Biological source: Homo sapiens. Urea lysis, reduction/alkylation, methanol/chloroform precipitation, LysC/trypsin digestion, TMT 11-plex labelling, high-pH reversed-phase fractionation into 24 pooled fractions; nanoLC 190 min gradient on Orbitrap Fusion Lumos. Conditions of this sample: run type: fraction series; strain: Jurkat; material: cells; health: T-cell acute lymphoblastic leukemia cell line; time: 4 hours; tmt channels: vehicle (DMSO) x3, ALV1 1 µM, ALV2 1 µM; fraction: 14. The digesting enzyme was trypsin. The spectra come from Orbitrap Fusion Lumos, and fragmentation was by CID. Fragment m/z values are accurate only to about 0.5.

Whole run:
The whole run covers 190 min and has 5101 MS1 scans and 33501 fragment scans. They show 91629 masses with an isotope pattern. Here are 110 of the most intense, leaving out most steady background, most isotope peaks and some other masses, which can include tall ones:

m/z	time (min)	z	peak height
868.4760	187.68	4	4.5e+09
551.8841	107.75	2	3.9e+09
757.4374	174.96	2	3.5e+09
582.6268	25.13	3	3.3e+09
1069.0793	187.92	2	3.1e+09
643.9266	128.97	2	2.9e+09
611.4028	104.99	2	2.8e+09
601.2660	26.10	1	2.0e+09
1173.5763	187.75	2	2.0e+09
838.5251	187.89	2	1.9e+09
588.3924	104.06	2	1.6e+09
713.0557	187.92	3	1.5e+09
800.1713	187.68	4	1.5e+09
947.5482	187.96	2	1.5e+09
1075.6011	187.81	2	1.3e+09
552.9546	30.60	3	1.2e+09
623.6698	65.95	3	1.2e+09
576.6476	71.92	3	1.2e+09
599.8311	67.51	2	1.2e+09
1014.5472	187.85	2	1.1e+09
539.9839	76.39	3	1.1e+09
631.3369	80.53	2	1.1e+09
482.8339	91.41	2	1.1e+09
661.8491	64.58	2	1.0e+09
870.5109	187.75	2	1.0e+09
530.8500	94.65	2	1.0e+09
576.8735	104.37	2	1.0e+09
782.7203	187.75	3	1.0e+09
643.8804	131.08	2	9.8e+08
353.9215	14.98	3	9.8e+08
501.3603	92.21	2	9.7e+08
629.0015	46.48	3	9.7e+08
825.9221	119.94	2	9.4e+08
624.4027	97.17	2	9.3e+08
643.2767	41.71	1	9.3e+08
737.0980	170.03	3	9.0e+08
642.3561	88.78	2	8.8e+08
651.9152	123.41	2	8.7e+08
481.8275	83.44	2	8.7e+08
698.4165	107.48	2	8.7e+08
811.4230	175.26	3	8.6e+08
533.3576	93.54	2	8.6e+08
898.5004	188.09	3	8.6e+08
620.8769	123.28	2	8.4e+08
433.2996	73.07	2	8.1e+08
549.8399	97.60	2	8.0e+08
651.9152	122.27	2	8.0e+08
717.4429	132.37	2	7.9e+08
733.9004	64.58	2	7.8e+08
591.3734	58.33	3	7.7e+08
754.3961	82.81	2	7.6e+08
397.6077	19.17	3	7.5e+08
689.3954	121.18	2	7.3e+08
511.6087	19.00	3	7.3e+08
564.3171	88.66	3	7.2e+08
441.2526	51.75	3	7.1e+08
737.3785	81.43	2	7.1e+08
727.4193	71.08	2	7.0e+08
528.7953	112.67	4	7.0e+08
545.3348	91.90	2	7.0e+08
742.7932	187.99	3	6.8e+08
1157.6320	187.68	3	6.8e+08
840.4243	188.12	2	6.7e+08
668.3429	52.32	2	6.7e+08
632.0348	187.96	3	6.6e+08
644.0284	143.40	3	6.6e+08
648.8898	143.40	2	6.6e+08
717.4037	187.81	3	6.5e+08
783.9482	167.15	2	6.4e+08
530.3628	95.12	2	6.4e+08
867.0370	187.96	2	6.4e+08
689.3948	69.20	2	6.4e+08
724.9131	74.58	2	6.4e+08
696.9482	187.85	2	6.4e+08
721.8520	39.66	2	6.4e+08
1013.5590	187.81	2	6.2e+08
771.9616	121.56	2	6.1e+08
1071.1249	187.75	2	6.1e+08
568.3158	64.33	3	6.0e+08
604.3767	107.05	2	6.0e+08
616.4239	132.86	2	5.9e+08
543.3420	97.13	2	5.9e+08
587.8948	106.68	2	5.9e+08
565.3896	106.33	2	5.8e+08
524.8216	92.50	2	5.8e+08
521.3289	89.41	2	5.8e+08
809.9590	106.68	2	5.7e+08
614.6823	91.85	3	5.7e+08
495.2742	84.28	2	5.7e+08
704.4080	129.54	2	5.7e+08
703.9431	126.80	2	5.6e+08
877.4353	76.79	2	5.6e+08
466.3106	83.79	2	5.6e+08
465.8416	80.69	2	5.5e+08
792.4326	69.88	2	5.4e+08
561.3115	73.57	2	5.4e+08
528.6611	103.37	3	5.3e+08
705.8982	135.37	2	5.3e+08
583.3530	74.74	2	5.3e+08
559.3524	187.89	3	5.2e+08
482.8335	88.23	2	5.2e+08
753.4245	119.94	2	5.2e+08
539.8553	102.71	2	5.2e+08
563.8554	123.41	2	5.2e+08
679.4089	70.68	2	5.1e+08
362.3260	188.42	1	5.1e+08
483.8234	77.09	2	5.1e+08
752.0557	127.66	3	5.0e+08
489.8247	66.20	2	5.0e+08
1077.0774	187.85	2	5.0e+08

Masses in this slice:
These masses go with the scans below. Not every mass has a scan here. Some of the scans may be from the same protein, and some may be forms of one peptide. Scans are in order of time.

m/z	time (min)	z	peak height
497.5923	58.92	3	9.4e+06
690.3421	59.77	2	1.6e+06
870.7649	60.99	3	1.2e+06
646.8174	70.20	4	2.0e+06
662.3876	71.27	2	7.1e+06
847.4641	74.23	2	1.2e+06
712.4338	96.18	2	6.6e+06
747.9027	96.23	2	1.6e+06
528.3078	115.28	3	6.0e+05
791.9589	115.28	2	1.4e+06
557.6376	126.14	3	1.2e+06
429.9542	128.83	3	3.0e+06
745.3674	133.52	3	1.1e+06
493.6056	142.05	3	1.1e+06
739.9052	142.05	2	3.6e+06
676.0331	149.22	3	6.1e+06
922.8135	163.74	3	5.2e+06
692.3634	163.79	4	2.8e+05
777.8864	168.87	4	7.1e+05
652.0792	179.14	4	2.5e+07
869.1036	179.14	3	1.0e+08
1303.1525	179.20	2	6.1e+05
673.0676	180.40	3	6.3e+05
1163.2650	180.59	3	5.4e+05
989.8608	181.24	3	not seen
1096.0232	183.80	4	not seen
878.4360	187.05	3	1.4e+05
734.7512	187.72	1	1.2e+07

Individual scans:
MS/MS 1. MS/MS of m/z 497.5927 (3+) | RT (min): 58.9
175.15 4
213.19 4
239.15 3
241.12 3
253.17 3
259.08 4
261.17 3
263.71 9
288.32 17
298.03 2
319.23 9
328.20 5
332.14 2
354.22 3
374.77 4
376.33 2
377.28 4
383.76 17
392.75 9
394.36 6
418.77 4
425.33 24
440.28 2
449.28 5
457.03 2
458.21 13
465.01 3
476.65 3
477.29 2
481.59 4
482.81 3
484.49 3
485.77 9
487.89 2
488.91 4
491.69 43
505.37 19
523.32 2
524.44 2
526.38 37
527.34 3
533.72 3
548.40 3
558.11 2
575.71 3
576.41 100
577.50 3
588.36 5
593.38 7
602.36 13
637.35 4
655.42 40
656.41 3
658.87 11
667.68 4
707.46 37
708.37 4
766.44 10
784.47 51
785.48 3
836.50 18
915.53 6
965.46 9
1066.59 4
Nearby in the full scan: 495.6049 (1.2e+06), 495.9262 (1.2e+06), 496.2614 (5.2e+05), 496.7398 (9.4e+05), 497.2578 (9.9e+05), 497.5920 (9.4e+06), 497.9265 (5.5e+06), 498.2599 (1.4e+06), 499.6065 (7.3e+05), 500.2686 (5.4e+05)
Likeliest peptide: [+229.1629]-FQAMEETHLR
Estimated confidence: confident, 99%
Source protein: F-BAR domain only protein 1 (FCHO1, O14526)
Fragment ions: {"175.15": "y1", "263.71": "y4^2+", "288.32": "y2", "319.23": "y5-H2O^2+", "328.20": "y5^2+", "377.28": "b1", "383.76": "y6-H2O^2+", "392.75": "y6^2+", "418.77": "b5^2+", "425.33": "y3", "458.21": "y7^2+", "477.29": "a2", "491.69": "precursor-H2O^3+", "505.37": "b2", "526.38": "y4", "527.34": "y4 isotope", "548.40": "a3", "576.41": "b3", "577.50": "b3 isotope", "602.36": "b8^2+", "655.42": "y5", "656.41": "y5 isotope", "658.87": "b9^2+", "707.46": "b4", "708.37": "b4 isotope", "766.44": "y6-H2O", "784.47": "y6", "785.48": "y6 isotope", "836.50": "b5", "915.53": "y7", "965.46": "b6", "1066.59": "b7"}

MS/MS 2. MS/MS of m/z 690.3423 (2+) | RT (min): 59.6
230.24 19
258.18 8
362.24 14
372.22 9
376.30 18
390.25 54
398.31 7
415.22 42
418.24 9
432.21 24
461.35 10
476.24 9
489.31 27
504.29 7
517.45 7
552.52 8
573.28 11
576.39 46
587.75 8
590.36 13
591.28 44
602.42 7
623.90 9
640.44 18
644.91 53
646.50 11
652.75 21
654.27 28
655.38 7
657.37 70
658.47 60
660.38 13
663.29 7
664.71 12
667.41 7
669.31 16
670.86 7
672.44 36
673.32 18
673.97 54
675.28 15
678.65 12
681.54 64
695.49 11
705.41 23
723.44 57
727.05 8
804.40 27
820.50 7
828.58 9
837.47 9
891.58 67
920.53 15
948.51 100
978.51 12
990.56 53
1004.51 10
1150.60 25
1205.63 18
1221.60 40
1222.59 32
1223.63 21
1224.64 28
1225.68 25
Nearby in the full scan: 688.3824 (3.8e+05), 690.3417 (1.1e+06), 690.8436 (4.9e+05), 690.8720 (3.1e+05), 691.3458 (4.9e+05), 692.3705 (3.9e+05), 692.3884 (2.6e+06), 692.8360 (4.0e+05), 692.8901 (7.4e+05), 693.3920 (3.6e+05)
Likeliest peptide: [+229.1629]-C[+57.0215]VSFPQPC[+57.0215]R
Estimated confidence: confident, 99%
Source protein: Aminopeptidase B (RNPEP, Q9H4A4)
Fragment ions: {"362.24": "a1", "390.25": "b1", "415.22": "y3-NH3", "432.21": "y3", "461.35": "a2", "489.31": "b2", "576.39": "b3", "657.37": "y5", "681.54": "precursor-H2O^2+", "705.41": "b4-H2O", "723.44": "b4", "804.40": "y6", "820.50": "b5", "891.58": "y7", "920.53": "a6", "948.51": "b6", "990.56": "y8", "1205.63": "b8"}

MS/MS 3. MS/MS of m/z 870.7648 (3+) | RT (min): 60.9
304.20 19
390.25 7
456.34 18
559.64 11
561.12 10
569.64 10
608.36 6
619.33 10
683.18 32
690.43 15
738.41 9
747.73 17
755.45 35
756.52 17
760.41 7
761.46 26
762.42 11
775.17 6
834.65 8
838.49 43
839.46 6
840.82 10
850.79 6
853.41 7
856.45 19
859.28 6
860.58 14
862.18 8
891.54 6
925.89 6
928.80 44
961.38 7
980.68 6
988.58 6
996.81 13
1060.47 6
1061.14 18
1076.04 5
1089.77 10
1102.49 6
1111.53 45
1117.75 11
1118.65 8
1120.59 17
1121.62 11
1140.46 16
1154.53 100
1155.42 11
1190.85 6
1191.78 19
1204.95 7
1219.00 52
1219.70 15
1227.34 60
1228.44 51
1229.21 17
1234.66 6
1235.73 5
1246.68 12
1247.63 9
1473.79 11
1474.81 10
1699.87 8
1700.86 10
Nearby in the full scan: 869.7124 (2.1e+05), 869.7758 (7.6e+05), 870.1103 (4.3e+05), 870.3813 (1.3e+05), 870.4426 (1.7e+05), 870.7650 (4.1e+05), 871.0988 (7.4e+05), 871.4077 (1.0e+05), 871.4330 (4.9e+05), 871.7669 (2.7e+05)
Likeliest peptide: [+229.1629]-C[+57.0215]TGAAAVQEELNPERPPGAEER
Estimated confidence: confident, 99%
Source protein: Protein HEXIM1 (HEXIM1, O94992)
Fragment ions: {"304.20": "y2", "390.25": "b1", "456.34": "y8^2+", "569.64": "y10^2+", "619.33": "b4", "683.18": "y12^2+", "690.43": "b5", "738.41": "y7-NH3 or y13-H2O^2+", "747.73": "y13^2+", "755.45": "y7", "756.52": "y7 isotope", "761.46": "b6", "762.42": "b6 isotope", "860.58": "b7", "928.80": "b15^2+", "961.38": "y17^2+", "988.58": "b8", "996.81": "y18^2+", "1060.47": "y20^2+", "1089.77": "b19^2+", "1111.53": "y21^2+", "1117.75": "b9", "1118.65": "b9 isotope", "1120.59": "y10-NH3", "1121.62": "y10-NH3 isotope", "1154.53": "b20^2+", "1219.00": "b21^2+", "1234.66": "y11-NH3", "1235.73": "y11-NH3 isotope", "1246.68": "b10", "1247.63": "b10 isotope", "1473.79": "b12", "1474.81": "b12 isotope", "1699.87": "b14", "1700.86": "b14 isotope"}

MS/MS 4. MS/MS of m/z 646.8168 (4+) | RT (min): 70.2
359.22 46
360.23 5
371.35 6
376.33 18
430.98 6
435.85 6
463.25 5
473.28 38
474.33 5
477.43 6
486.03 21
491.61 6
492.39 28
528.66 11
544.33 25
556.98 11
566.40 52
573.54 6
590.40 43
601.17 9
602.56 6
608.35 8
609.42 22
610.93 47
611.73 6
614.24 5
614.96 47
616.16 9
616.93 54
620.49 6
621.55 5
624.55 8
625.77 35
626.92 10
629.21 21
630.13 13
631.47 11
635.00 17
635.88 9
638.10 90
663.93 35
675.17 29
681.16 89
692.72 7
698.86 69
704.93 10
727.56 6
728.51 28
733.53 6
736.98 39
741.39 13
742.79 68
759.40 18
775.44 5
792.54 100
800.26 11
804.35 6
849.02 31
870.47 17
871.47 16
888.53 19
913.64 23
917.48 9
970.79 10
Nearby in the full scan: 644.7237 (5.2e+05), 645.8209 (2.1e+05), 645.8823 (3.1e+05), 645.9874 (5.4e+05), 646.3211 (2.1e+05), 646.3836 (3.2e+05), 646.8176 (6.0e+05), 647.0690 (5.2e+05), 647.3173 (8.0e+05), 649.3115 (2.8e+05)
Likeliest peptide: K[+229.1629]HEDDEPVFEQIENTANPSR
Estimated confidence: fairly confident, 95%
Source protein: Zinc finger MYM-type protein 2 (ZMYM2, Q9UBW7)
Fragment ions: {"359.22": "y3", "360.23": "y3 isotope", "473.28": "y4", "474.33": "y4 isotope", "477.43": "b2-H2O", "492.39": "b6^2+", "544.33": "y5", "566.40": "b12^3+", "590.40": "b8^2+", "624.55": "b3", "663.93": "b9^2+", "681.16": "b15^3+", "704.93": "b16^3+", "728.51": "b10^2+", "741.39": "y7-H2O", "759.40": "y7", "792.54": "b11^2+", "849.02": "b12^2+", "870.47": "y8-H2O", "888.53": "y8", "913.64": "b13^2+", "970.79": "b14^2+"}

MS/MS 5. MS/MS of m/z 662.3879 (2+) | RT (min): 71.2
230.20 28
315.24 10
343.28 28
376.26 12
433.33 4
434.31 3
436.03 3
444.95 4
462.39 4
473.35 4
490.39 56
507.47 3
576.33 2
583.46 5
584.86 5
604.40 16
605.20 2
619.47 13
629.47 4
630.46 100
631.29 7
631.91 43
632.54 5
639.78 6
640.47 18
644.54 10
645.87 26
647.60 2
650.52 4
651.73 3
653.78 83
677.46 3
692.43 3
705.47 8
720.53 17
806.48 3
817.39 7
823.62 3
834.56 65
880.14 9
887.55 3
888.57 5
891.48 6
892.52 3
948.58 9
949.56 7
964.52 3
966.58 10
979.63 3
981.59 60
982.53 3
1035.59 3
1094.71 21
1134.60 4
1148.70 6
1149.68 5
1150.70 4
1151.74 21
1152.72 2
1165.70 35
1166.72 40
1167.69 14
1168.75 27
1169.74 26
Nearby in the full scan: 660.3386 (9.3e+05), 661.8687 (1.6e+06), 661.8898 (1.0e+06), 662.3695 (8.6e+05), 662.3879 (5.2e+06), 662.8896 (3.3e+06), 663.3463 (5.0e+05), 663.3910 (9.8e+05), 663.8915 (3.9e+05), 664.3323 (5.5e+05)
Likeliest peptide: [+229.1629]-LFNTENK[+229.1629]
Estimated confidence: confident, 98%
Source protein: Isopentenyl-diphosphate Delta-isomerase 1 (IDI1, Q13907)
Fragment ions: {"315.24": "a1", "343.28": "b1", "376.26": "y1", "462.39": "a2", "490.39": "y2 or b2", "604.40": "b3", "619.47": "y3", "653.78": "precursor-H2O^2+", "677.46": "a4", "705.47": "b4", "720.53": "y4", "806.48": "a5", "834.56": "y5", "948.58": "b6", "949.56": "b6 isotope", "964.52": "y6-NH3", "981.59": "y6", "982.53": "y6 isotope"}

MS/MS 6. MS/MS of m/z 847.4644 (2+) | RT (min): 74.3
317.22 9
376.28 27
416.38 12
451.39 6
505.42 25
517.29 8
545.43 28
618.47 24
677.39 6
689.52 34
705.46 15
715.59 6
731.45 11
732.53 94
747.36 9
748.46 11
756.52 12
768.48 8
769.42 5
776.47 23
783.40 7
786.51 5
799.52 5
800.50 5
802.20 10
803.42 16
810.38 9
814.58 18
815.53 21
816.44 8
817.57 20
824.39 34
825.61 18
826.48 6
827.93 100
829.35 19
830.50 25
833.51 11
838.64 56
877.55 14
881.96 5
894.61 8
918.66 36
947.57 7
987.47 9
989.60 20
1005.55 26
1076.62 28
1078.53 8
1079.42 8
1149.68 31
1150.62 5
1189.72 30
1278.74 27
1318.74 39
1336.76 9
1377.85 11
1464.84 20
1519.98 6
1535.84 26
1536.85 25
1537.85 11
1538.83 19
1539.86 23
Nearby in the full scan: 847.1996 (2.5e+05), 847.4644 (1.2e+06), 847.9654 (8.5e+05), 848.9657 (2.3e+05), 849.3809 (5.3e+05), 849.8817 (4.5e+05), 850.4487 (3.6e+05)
Likeliest peptide: [+229.1629]-SVEC[+57.0215]ATQALEK[+229.1629]
Estimated confidence: confident, 99%
Source protein: Dynein light chain 1, cytoplasmic (DYNLL1, P63167)
Fragment ions: {"317.22": "b1", "376.28": "y1", "416.38": "b2", "505.42": "y2", "517.29": "a3", "545.43": "b3", "618.47": "y3", "677.39": "a4", "689.52": "y4", "705.46": "b4", "748.46": "a5", "776.47": "b5", "799.52": "y5-H2O", "800.50": "y5-NH3", "817.57": "y5", "838.64": "precursor-H2O^2+", "877.55": "b6", "918.66": "y6", "987.47": "b7-H2O", "989.60": "y7", "1005.55": "b7", "1076.62": "b8", "1149.68": "y8", "1150.62": "y8 isotope", "1189.72": "b9", "1278.74": "y9", "1318.74": "b10", "1377.85": "y10"}

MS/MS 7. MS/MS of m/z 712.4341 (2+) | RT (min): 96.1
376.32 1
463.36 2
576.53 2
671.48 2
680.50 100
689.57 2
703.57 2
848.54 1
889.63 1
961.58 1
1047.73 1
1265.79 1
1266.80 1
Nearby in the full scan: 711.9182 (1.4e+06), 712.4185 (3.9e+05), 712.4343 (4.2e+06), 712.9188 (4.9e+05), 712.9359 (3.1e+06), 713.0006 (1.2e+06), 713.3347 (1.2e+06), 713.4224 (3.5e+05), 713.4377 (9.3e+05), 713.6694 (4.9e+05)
Likeliest peptide: [+229.1629]-M[+15.9949]SASILLSK[+229.1629]
Estimated confidence: fairly confident, 90%
Source protein: Protein unc-45 homolog A (UNC45A, Q9H3U1)
Fragment ions: {"376.32": "y1", "463.36": "y2", "576.53": "y3", "671.48": "y4-H2O", "689.57": "y4", "703.57": "precursor-H2O^2+", "848.54": "b6", "961.58": "b7", "1047.73": "y8"}

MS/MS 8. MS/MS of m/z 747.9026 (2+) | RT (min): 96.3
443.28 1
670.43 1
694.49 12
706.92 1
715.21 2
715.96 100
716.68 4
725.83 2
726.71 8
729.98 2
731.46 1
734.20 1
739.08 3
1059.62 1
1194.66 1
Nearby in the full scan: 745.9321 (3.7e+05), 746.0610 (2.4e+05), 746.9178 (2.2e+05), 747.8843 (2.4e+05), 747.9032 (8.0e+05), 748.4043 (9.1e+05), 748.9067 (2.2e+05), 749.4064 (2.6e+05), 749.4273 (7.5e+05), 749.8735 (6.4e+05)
Likeliest peptide: [+229.1629]-AAAGGLAM[+15.9949]LTSMR
Estimated confidence: tentative, 50%
Alternative assignments: [+229.1629]-AAAGGLAMLTSM[+15.9949]R (doubtful, 35%)
Localization is not certain.
Source protein: Protein unc-45 homolog A (UNC45A, Q9H3U1)
Fragment ions (best match): {"443.28": "b3", "670.43": "b6", "739.08": "precursor-H2O^2+"}

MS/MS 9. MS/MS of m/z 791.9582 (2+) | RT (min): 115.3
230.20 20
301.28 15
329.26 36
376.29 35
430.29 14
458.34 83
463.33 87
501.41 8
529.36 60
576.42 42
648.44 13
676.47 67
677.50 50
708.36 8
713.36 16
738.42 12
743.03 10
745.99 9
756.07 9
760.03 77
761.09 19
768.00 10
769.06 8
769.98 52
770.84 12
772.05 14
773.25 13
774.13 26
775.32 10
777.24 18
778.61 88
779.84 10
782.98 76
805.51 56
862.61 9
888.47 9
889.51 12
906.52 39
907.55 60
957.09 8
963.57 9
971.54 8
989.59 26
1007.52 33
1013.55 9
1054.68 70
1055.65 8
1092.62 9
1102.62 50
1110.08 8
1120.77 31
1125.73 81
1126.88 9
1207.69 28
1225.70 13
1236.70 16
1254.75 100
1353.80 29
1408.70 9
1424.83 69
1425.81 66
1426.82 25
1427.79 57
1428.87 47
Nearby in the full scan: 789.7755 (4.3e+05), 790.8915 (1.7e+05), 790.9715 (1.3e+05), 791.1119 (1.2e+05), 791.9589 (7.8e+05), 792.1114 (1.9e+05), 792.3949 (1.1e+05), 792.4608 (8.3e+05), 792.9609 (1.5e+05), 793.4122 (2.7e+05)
Likeliest peptide: [+229.1629]-VEAFQ[+0.9840]TTISK[+229.1629]
Estimated confidence: confident, 99%
Source protein: Proteasome activator complex subunit 2 (PSME2, Q9UL46)
Fragment ions: {"301.28": "a1", "329.26": "b1", "376.29": "y1", "430.29": "a2", "458.34": "b2", "463.33": "y2", "501.41": "a3", "529.36": "b3", "576.42": "y3", "648.44": "a4", "676.47": "b4", "677.50": "y4", "778.61": "y5", "782.98": "precursor-H2O^2+", "805.51": "b5", "888.47": "b6-H2O", "889.51": "b6-NH3", "906.52": "b6", "907.55": "y6", "989.59": "b7-H2O", "1007.52": "b7", "1054.68": "y7", "1055.65": "y7 isotope", "1092.62": "a8", "1102.62": "b8-H2O", "1120.77": "b8", "1125.73": "y8", "1126.88": "y8 isotope", "1207.69": "b9", "1236.70": "y9-H2O", "1254.75": "y9"}

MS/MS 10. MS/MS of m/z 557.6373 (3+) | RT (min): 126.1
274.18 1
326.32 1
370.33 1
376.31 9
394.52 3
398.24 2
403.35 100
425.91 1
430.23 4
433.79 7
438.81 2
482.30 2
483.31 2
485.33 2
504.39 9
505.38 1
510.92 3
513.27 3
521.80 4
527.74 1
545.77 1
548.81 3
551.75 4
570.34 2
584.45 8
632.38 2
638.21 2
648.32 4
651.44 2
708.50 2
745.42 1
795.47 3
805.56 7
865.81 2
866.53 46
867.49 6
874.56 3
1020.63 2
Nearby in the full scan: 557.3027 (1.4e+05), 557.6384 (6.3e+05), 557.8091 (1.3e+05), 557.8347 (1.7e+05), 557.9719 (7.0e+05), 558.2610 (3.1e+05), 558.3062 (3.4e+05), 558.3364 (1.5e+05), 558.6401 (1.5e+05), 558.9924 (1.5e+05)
Likeliest peptide: [+229.1629]-MATDFAPGFQK[+229.1629]
Estimated confidence: confident, 99%
Source protein: Importin-5 (IPO5, O00410)
Fragment ions: {"376.31": "y1", "398.24": "b5^2+", "403.35": "y5^2+", "433.79": "b6^2+", "504.39": "y2", "510.92": "b8^2+", "551.75": "precursor-H2O^3+", "584.45": "b9^2+", "795.47": "b5", "805.56": "y5", "866.53": "b6", "867.49": "b6 isotope", "1020.63": "b8"}

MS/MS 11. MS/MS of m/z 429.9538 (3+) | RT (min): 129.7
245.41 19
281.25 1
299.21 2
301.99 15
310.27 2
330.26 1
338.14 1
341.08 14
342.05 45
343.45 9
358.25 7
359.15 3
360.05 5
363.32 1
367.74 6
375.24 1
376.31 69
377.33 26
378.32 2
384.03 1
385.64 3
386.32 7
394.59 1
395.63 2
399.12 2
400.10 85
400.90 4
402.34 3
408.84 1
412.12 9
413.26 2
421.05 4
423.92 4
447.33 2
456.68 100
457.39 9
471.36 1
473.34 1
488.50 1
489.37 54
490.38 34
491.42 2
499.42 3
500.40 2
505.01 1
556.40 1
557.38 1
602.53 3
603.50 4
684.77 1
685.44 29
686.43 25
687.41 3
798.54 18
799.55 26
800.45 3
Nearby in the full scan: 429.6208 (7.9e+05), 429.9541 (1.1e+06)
Likeliest peptide: [+229.1629]-LM[+15.9949]VPLLK[+229.1629]
Estimated confidence: fairly confident, 95%
Source protein: Importin-5 (IPO5, O00410) (or a close relative)
Fragment ions: {"245.41": "y2^2+", "301.99": "y3^2+", "343.45": "b1 or b4^2+", "358.25": "y1-H2O", "376.31": "y1", "400.10": "y5^2+ or b5^2+", "456.68": "b6^2+", "489.37": "y2", "602.53": "y3", "798.54": "y5", "799.55": "b5", "800.45": "b5 isotope"}

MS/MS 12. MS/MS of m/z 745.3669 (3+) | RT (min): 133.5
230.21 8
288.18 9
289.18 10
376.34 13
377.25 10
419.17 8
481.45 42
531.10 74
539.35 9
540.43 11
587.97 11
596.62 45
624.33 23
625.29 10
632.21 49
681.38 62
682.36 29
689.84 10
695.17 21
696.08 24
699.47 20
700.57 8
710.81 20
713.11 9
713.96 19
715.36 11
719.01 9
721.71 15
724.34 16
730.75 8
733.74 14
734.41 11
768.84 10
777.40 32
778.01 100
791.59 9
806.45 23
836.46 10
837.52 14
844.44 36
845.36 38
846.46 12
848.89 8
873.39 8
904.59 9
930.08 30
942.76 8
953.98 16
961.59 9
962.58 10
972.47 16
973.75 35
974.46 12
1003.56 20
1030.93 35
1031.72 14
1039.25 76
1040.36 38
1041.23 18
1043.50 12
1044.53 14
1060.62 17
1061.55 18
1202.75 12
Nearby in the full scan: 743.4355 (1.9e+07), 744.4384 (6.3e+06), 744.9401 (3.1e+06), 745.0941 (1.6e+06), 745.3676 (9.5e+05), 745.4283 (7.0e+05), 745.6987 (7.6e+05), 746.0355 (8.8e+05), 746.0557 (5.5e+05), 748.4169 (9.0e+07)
Likeliest peptide: [+229.1629]-QAAAYGLGVMAQYGGDNYR
Estimated confidence: confident, 99%
Source protein: Importin-5 (IPO5, O00410)
Fragment ions: {"481.45": "b8^2+", "531.10": "b9^2+", "587.97": "y10^2+", "596.62": "b10^2+", "624.33": "y5", "625.29": "y5 isotope", "632.21": "b11^2+", "681.38": "y6", "682.36": "y6 isotope", "696.08": "b12^2+", "734.41": "b5", "777.40": "b13^2+", "791.59": "b6", "844.44": "y7", "904.59": "b7", "961.59": "b8", "972.47": "y8", "1030.93": "b18^2+", "1043.50": "y9", "1060.62": "b9"}

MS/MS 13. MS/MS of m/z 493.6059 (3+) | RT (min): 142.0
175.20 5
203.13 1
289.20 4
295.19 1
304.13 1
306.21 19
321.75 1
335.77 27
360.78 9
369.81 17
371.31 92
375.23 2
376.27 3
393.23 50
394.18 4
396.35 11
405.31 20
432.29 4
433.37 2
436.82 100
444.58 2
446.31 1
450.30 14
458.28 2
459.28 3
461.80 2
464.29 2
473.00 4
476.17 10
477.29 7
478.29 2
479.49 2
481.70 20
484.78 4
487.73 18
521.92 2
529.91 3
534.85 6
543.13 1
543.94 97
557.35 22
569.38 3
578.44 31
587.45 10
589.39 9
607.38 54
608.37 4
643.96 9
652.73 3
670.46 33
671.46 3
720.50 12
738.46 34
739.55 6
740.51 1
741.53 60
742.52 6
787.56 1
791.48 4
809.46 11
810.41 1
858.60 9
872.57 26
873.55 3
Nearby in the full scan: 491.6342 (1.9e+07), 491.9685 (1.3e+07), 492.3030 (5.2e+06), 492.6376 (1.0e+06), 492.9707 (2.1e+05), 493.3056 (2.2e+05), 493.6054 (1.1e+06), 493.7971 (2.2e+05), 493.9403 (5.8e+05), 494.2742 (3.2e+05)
Likeliest peptide: [+229.1629]-AAAGGLAMLTSMR
Estimated confidence: confident, 99%
Source protein: Protein unc-45 homolog A (UNC45A, Q9H3U1)
Fragment ions: {"175.20": "y1", "289.20": "y2-NH3", "306.21": "y2", "335.77": "b6^2+", "360.78": "y6-H2O^2+", "369.81": "y6^2+", "371.31": "b7^2+", "375.23": "y3-H2O", "376.27": "y3-NH3", "393.23": "y3", "394.18": "y3 isotope", "396.35": "y7-H2O^2+", "405.31": "y7^2+", "436.82": "b8^2+", "487.73": "precursor-H2O^3+", "534.85": "b10-H2O^2+", "543.94": "b10^2+", "557.35": "b5", "578.44": "b11-H2O^2+", "587.45": "b11^2+", "589.39": "y5-H2O", "607.38": "y5", "608.37": "y5 isotope", "643.96": "b12-H2O^2+", "670.46": "b6", "671.46": "b6 isotope", "738.46": "y6", "739.55": "y6 isotope", "741.53": "b7", "742.52": "b7 isotope", "791.48": "y7-H2O", "809.46": "y7", "810.41": "y7 isotope", "872.57": "b8", "873.55": "b8 isotope"}

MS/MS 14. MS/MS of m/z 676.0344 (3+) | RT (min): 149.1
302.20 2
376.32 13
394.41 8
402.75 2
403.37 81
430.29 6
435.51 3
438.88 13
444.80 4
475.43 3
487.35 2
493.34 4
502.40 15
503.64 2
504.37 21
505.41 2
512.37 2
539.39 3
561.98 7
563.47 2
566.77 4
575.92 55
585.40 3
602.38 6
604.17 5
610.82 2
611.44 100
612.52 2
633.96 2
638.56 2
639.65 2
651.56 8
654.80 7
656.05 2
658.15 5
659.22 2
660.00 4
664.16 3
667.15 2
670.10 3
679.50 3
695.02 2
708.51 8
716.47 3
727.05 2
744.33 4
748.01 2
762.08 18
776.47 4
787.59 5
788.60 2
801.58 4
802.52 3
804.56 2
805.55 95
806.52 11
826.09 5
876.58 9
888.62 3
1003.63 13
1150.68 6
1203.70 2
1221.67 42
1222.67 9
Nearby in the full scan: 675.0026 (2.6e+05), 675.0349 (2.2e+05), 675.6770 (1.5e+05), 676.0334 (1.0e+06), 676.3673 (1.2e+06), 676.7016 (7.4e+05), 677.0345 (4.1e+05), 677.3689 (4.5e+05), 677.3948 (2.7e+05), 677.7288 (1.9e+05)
Against scan 10, this peptide measures about 355.19 Da heavier. The peaks in common include scan 10's y1, y2, y5 and y5^2+. Shifted by that mass, divided by the ion's charge: scan 10's b5 to 1150.68 (b9 here), b5^2+ to 575.92 (b9^2+ here), b6 to 1221.67 (b10 here), b6^2+ to 611.44 (b10^2+ here), b9^2+ to 762.08 (b13^2+ here).
Likeliest peptide: [+229.1629]-AVGQMATDFAPGFQK[+229.1629]
Estimated confidence: confident, 99%
Source protein: Importin-5 (IPO5, O00410)
Fragment ions: {"376.32": "y1", "394.41": "b6^2+ or y5-H2O^2+", "403.37": "y5^2+", "438.88": "y6^2+", "444.80": "b7^2+", "493.34": "b8-H2O^2+", "502.40": "b8^2+", "504.37": "y2", "505.41": "y2 isotope", "512.37": "y7^2+", "575.92": "b9^2+", "585.40": "b4", "602.38": "b10-H2O^2+", "611.44": "b10^2+", "651.56": "y3", "660.00": "b11^2+", "679.50": "b12-H2O^2+", "708.51": "y4", "716.47": "b5", "762.08": "b13^2+", "776.47": "y12-H2O^2+", "805.55": "y5", "806.52": "y5 isotope", "826.09": "b14^2+", "876.58": "y6", "888.62": "b7", "1003.63": "b8", "1150.68": "b9", "1221.67": "b10", "1222.67": "b10 isotope"}

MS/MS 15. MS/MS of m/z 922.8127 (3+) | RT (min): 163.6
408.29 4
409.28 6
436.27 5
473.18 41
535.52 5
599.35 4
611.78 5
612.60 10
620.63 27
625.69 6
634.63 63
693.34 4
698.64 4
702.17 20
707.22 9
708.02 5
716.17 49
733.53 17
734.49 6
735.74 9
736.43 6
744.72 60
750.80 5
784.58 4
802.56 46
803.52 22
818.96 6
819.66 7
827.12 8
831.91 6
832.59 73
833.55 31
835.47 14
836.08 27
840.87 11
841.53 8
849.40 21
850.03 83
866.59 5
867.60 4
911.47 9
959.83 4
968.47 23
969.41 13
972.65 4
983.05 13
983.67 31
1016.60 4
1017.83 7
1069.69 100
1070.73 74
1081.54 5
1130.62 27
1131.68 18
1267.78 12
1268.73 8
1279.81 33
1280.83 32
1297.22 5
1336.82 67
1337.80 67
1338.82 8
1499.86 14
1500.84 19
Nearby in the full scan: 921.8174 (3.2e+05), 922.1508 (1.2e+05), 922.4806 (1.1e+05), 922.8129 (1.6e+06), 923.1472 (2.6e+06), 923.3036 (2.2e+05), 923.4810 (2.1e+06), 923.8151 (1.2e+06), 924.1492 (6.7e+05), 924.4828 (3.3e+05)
Likeliest peptide: [+229.1629]-EC[+57.0215]TIVPSNHYGPIPGIPVGSTWR
Estimated confidence: confident, 99%
Source protein: E3 ubiquitin-protein ligase UHRF2 (UHRF2, Q96PU4)
Fragment ions: {"535.52": "y10^2+", "634.63": "b9^2+", "716.17": "b10^2+", "733.53": "b4", "734.49": "b4 isotope", "735.74": "b11-H2O^2+", "744.72": "b11^2+", "802.56": "y7", "803.52": "y7 isotope", "818.96": "y15^2+", "832.59": "b5", "833.55": "b5 isotope", "840.87": "b13-H2O^2+ or b13-NH3^2+", "849.40": "b13^2+", "968.47": "y18^2+", "972.65": "y9", "983.05": "b16^2+", "1016.60": "b7", "1017.83": "y19^2+", "1069.69": "y10", "1070.73": "y10 isotope", "1130.62": "b8", "1131.68": "b8 isotope", "1267.78": "b9", "1268.73": "b9 isotope", "1279.81": "y12", "1280.83": "y12 isotope", "1336.82": "y13", "1337.80": "y13 isotope", "1499.86": "y14"}

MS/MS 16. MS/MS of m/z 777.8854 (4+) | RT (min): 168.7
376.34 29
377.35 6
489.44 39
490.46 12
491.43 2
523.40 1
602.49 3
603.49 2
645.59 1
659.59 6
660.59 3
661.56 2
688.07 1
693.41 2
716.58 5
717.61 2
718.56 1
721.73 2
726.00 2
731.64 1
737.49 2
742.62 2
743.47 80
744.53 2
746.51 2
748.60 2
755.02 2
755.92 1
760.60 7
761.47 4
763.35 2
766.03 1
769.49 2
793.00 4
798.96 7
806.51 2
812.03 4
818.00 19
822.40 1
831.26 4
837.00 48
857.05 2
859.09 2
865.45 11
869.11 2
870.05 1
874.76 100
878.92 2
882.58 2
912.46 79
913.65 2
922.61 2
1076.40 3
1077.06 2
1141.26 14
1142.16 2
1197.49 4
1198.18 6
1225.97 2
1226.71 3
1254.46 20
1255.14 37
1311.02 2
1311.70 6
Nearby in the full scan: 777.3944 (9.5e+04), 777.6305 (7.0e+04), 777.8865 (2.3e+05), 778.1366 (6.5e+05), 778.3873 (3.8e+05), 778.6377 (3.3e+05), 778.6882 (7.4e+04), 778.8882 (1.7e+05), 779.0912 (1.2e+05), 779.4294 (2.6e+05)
Likeliest peptide: [+229.1629]-C[+57.0215]IEVM[+15.9949]GDGC[+57.0215]LNNEHFEELGGILK[+229.1629]
Estimated confidence: fairly confident, 90%
Source protein: Importin-5 (IPO5, O00410)
Fragment ions: {"376.34": "y1", "377.35": "y1 isotope", "489.44": "y2", "490.46": "y2 isotope", "602.49": "y3", "659.59": "y4", "660.59": "y4 isotope", "716.58": "y5", "717.61": "y5 isotope", "798.96": "y12-H2O^2+", "865.45": "y13^2+", "1254.46": "b20^2+"}

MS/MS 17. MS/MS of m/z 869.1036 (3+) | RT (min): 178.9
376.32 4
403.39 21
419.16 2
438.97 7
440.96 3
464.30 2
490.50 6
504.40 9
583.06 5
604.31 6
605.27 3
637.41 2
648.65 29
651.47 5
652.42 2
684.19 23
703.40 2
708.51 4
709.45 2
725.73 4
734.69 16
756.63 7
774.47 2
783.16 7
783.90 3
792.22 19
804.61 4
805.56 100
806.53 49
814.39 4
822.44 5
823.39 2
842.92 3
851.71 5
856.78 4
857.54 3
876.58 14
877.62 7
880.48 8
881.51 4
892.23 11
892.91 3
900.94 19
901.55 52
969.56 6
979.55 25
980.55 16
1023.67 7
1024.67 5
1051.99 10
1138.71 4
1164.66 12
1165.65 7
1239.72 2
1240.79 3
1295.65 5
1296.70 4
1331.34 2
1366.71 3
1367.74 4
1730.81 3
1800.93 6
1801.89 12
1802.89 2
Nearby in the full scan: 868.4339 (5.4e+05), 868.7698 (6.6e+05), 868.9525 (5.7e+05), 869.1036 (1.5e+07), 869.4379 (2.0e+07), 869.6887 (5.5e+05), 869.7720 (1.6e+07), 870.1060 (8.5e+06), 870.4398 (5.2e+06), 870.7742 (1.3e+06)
Against scan 14, the neutral mass is about 579.21 Da heavier. The peaks in common include that scan's y1, y2, y3, y4, y5, y5^2+, y6 and y6^2+. Shifted by that mass, divided by the ion's charge: that scan's b4 to 1164.66 (b9 here), b5 to 1295.65 (b10 here), b7^2+ to 734.69 (b12^2+ here), b8^2+ to 792.22 (b13^2+ here), b10 to 1800.93 (b15 here).
Likeliest peptide: [+229.1629]-YAAC[+57.0215]NAVGQMATDFAPGFQK[+229.1629]
Estimated confidence: confident, 99%
Source protein: Importin-5 (IPO5, O00410)
Fragment ions: {"376.32": "y1", "403.39": "y5^2+", "438.97": "y6^2+", "464.30": "b2", "504.40": "y2", "648.65": "b10^2+", "651.47": "y3", "652.42": "y3 isotope", "684.19": "b11^2+", "708.51": "y4", "709.45": "y4 isotope", "734.69": "b12^2+", "792.22": "b13^2+", "805.56": "y5", "806.53": "y5 isotope", "876.58": "y6", "877.62": "y6 isotope", "880.48": "b6", "881.51": "b6 isotope", "892.23": "b15-H2O^2+", "900.94": "b15^2+", "979.55": "b7", "980.55": "b7 isotope", "1023.67": "y7", "1024.67": "y7 isotope", "1051.99": "b18^2+", "1138.71": "y8", "1164.66": "b9", "1165.65": "b9 isotope", "1239.72": "y9", "1295.65": "b10", "1296.70": "b10 isotope", "1366.71": "b11", "1800.93": "b15"}

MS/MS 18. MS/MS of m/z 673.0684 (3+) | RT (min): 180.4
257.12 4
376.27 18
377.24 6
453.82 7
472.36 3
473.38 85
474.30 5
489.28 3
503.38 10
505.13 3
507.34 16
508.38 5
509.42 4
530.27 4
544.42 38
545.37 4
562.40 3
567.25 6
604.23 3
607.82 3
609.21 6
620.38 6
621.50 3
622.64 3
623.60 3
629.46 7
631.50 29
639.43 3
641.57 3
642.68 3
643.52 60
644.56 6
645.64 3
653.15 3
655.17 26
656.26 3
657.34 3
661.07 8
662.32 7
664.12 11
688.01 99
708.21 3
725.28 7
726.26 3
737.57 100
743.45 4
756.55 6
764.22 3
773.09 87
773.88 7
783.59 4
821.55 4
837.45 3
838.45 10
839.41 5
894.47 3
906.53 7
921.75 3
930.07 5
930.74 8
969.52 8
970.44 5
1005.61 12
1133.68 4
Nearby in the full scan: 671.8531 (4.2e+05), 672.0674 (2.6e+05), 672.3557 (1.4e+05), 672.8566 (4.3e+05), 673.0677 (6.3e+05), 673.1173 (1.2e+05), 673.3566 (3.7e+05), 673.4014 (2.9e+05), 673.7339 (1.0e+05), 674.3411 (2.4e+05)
Likeliest peptide: [+229.1629]-SNVVNYVQQIVAPK[+229.1629]
Estimated confidence: confident, 99%
Source protein: Aminopeptidase B (RNPEP, Q9H4A4)
Fragment ions: {"376.27": "y1", "377.24": "y1 isotope", "473.38": "y2", "474.30": "y2 isotope", "503.38": "b7^2+", "530.27": "b3", "544.42": "y3", "545.37": "y3 isotope", "629.46": "b4", "631.50": "b9^2+", "643.52": "y4", "644.56": "y4 isotope", "688.01": "b10^2+", "737.57": "b11^2+", "743.45": "b5", "756.55": "y5", "773.09": "b12^2+", "821.55": "b13^2+", "906.53": "b6", "1005.61": "b7", "1133.68": "b8"}

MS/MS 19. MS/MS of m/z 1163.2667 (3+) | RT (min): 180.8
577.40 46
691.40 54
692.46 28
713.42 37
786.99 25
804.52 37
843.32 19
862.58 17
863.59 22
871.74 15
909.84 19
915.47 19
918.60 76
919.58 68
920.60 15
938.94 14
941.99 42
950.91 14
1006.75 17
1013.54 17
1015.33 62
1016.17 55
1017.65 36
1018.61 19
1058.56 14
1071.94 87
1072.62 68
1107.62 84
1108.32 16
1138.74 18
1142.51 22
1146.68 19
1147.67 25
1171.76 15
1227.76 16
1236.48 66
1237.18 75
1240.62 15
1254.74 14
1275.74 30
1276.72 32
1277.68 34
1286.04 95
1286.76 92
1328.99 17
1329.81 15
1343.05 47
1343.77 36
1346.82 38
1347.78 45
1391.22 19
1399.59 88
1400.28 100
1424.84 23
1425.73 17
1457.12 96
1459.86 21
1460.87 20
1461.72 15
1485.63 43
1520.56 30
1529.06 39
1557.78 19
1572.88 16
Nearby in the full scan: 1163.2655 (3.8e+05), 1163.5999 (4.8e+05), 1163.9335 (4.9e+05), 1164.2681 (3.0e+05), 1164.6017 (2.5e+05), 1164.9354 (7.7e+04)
Likeliest peptide: [+229.1629]-PVAHIDQFTADM[+15.9949]LGSAELAEEVNLNGSGK[+229.1629]
Estimated confidence: confident, 99%
Source protein: T-complex protein 1 subunit delta (CCT4, P50991)
Fragment ions: {"577.40": "y4", "691.40": "y5", "692.46": "y5 isotope", "804.52": "y6", "843.32": "b13^2+", "862.58": "b6", "871.74": "b14^2+", "918.60": "y7", "1015.33": "b17^2+", "1017.65": "y8", "1018.61": "y8 isotope", "1071.94": "b18^2+", "1146.68": "y9", "1171.76": "b20^2+", "1236.48": "b21^2+", "1240.62": "y22-H2O^2+", "1275.74": "y10", "1286.04": "b22^2+", "1343.05": "b23^2+", "1346.82": "y11", "1399.59": "b24^2+", "1424.84": "b11", "1425.73": "b11 isotope", "1459.86": "y12", "1460.87": "y12 isotope"}

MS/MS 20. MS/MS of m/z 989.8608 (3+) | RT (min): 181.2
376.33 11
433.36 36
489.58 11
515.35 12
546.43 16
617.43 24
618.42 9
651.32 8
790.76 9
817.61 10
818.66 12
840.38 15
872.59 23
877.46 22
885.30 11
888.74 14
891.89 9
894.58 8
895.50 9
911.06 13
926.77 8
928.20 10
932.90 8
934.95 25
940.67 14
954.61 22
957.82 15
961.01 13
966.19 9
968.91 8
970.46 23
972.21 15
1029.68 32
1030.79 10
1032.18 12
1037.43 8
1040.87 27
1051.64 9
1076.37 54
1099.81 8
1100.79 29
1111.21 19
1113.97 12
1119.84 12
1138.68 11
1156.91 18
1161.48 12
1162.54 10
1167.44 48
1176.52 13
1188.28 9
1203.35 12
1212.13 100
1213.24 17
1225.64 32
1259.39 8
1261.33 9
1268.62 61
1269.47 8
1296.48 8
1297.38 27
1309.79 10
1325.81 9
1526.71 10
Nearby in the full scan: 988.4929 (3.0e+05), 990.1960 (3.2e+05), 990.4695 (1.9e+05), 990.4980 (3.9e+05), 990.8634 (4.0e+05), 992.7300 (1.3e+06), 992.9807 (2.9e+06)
Likeliest peptide: [+229.1629]-FQALSM[+15.9949]QSSPNGQFVAPSDIQLK[+229.1629]
Estimated confidence: fairly confident, 90%
Source protein: Zinc finger MYM-type protein 2 (ZMYM2, Q9UBW7)
Fragment ions: {"376.33": "y1", "489.58": "y2", "515.35": "y7^2+", "617.43": "y3", "618.42": "y3 isotope", "885.30": "b14^2+", "895.50": "a6", "934.95": "b15^2+", "961.01": "b16-H2O^2+", "970.46": "b16^2+", "1029.68": "y7", "1030.79": "y7 isotope", "1051.64": "b7", "1100.79": "y8", "1119.84": "b19^2+", "1138.68": "b8", "1167.44": "b20-H2O^2+", "1176.52": "b20^2+", "1225.64": "b9", "1296.48": "y22^2+"}

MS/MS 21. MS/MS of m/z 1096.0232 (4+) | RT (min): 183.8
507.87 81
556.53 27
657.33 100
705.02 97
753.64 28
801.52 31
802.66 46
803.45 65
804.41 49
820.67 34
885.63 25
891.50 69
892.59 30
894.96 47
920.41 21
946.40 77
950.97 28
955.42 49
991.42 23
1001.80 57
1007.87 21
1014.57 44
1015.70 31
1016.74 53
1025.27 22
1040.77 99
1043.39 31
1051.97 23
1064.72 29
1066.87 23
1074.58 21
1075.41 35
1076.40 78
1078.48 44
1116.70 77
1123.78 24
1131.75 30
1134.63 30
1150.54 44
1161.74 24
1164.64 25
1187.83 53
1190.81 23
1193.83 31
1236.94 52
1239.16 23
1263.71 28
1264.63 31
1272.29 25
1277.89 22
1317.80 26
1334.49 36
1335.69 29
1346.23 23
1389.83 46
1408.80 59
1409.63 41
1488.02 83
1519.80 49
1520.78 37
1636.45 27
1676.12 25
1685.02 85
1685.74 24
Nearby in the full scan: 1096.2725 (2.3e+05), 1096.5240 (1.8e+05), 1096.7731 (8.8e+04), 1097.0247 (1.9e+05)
Relative to scan 2, the neutral mass is about 3001.39 Da heavier. The peaks in common include that scan's y5, y6 and y7.
Likeliest peptide: [+229.1629]-ERPGSEEPPAEPVSFYTQPFSHYGQALC[+57.0215]VSFPQPC[+57.0215]R
Estimated confidence: confident, 99%
Source protein: Aminopeptidase B (RNPEP, Q9H4A4)
Fragment ions: {"507.87": "b7^2+", "556.53": "b8^2+", "657.33": "y5", "705.02": "b11^2+", "753.64": "b12^2+", "804.41": "y6", "885.63": "b6", "891.50": "y7", "892.59": "y7 isotope", "1001.80": "b16^2+", "1014.57": "b7", "1015.70": "b7 isotope", "1016.74": "b25^3+", "1051.97": "b17^2+", "1076.40": "y18^2+", "1150.54": "y9", "1164.64": "b19^2+", "1190.81": "y20^2+", "1263.71": "y10", "1272.29": "y21^2+", "1408.80": "b11", "1409.63": "b11 isotope", "1519.80": "y13", "1520.78": "y13 isotope"}

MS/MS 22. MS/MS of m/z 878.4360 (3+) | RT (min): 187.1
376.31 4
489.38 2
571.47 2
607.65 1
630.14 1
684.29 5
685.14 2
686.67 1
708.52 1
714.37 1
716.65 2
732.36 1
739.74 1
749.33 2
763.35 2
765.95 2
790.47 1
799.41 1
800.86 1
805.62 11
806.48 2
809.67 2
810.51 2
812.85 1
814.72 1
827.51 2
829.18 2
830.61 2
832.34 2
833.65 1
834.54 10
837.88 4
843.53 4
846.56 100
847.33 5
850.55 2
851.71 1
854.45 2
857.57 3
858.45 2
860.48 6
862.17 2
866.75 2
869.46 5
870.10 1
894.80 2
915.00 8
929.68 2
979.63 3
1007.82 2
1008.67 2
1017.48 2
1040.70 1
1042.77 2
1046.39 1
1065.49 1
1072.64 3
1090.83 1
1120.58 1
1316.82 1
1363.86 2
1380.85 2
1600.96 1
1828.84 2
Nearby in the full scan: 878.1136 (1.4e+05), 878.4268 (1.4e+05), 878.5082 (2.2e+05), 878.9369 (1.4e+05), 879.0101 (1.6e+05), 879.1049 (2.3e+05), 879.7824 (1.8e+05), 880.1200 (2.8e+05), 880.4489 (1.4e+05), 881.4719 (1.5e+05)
Likeliest peptide: [+229.1629]-YAAC[+57.0215]NAVGQMAT[+27.9949]DFAPGFQK[+229.1629]
Estimated confidence: doubtful, 35%
Source protein: Importin-5 (IPO5, O00410), if the peptide is right
Fragment ions: {"376.31": "y1", "684.29": "b11^2+", "805.62": "y5", "806.48": "y5 isotope", "809.67": "b5", "810.51": "b5 isotope", "915.00": "b15^2+", "979.63": "b7"}

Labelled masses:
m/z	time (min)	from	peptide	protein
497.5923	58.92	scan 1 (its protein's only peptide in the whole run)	[+229.1629]-FQAMEETHLR	FCHO1 (rests on one peptide)
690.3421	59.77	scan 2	[+229.1629]-C[+57.0215]VSFPQPC[+57.0215]R	RNPEP
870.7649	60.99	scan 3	[+229.1629]-C[+57.0215]TGAAAVQEELNPERPPGAEER	HEXIM1
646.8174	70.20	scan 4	K[+229.1629]HEDDEPVFEQIENTANPSR	ZMYM2
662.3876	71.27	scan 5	[+229.1629]-LFNTENK[+229.1629]	IDI1
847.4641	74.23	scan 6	[+229.1629]-SVEC[+57.0215]ATQALEK[+229.1629]	DYNLL1
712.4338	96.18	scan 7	[+229.1629]-M[+15.9949]SASILLSK[+229.1629]	UNC45A
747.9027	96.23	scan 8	[+229.1629]-AAAGGLAM[+15.9949]LTSMR (site uncertain)	UNC45A
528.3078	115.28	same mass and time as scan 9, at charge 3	[+229.1629]-VEAFQ[+0.9840]TTISK[+229.1629]	PSME2
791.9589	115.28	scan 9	[+229.1629]-VEAFQ[+0.9840]TTISK[+229.1629]	PSME2
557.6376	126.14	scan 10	[+229.1629]-MATDFAPGFQK[+229.1629]	IPO5
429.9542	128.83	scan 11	[+229.1629]-LM[+15.9949]VPLLK[+229.1629]	IPO5 (or a close relative)
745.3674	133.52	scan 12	[+229.1629]-QAAAYGLGVMAQYGGDNYR	IPO5
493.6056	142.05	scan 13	[+229.1629]-AAAGGLAMLTSMR	UNC45A
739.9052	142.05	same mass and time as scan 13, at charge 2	[+229.1629]-AAAGGLAMLTSMR	UNC45A
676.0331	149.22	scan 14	[+229.1629]-AVGQMATDFAPGFQK[+229.1629]	IPO5
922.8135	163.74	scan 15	[+229.1629]-EC[+57.0215]TIVPSNHYGPIPGIPVGSTWR	UHRF2
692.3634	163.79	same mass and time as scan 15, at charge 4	[+229.1629]-EC[+57.0215]TIVPSNHYGPIPGIPVGSTWR	UHRF2
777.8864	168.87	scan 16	[+229.1629]-C[+57.0215]IEVM[+15.9949]GDGC[+57.0215]LNNEHFEELGGILK[+229.1629]	IPO5
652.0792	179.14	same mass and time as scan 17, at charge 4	[+229.1629]-YAAC[+57.0215]NAVGQMATDFAPGFQK[+229.1629]	IPO5
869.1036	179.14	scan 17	[+229.1629]-YAAC[+57.0215]NAVGQMATDFAPGFQK[+229.1629]	IPO5
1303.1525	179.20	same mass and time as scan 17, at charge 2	[+229.1629]-YAAC[+57.0215]NAVGQMATDFAPGFQK[+229.1629]	IPO5
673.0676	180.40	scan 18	[+229.1629]-SNVVNYVQQIVAPK[+229.1629]	RNPEP
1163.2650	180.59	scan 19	[+229.1629]-PVAHIDQFTADM[+15.9949]LGSAELAEEVNLNGSGK[+229.1629]	CCT4
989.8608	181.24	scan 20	[+229.1629]-FQALSM[+15.9949]QSSPNGQFVAPSDIQLK[+229.1629]	ZMYM2
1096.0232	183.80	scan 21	[+229.1629]-ERPGSEEPPAEPVSFYTQPFSHYGQALC[+57.0215]VSFPQPC[+57.0215]R	RNPEP
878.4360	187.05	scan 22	[+229.1629]-YAAC[+57.0215]NAVGQMAT[+27.9949]DFAPGFQK[+229.1629] (only a guess)	IPO5, if the peptide is right
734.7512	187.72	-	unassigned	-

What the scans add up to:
- Scans 2, 18 and 21: 3 peptides of Aminopeptidase B (RNPEP, Q9H4A4). These scans cover residues 96-131 and 635-648 of its 650 residues.
- Scans 4 and 20: 2 peptides of Zinc finger MYM-type protein 2 (ZMYM2, Q9UBW7). These scans cover residues 616-638 and 1282-1301 of its 1377 residues.
- Scans 7, 8 and 13: 2 peptides of Protein unc-45 homolog A (UNC45A, Q9H3U1). These scans cover residues 369-377 and 837-849 of its 944 residues.
- Scans 10, 11, 12, 14, 16 and 17: 6 peptides of Importin-5 (IPO5, O00410). These scans cover residues 417-436, 706-712, 776-798 and 923-941 of its 1097 residues. 1 of the peptides could also come from a close relative. Scan 22 may belong here too.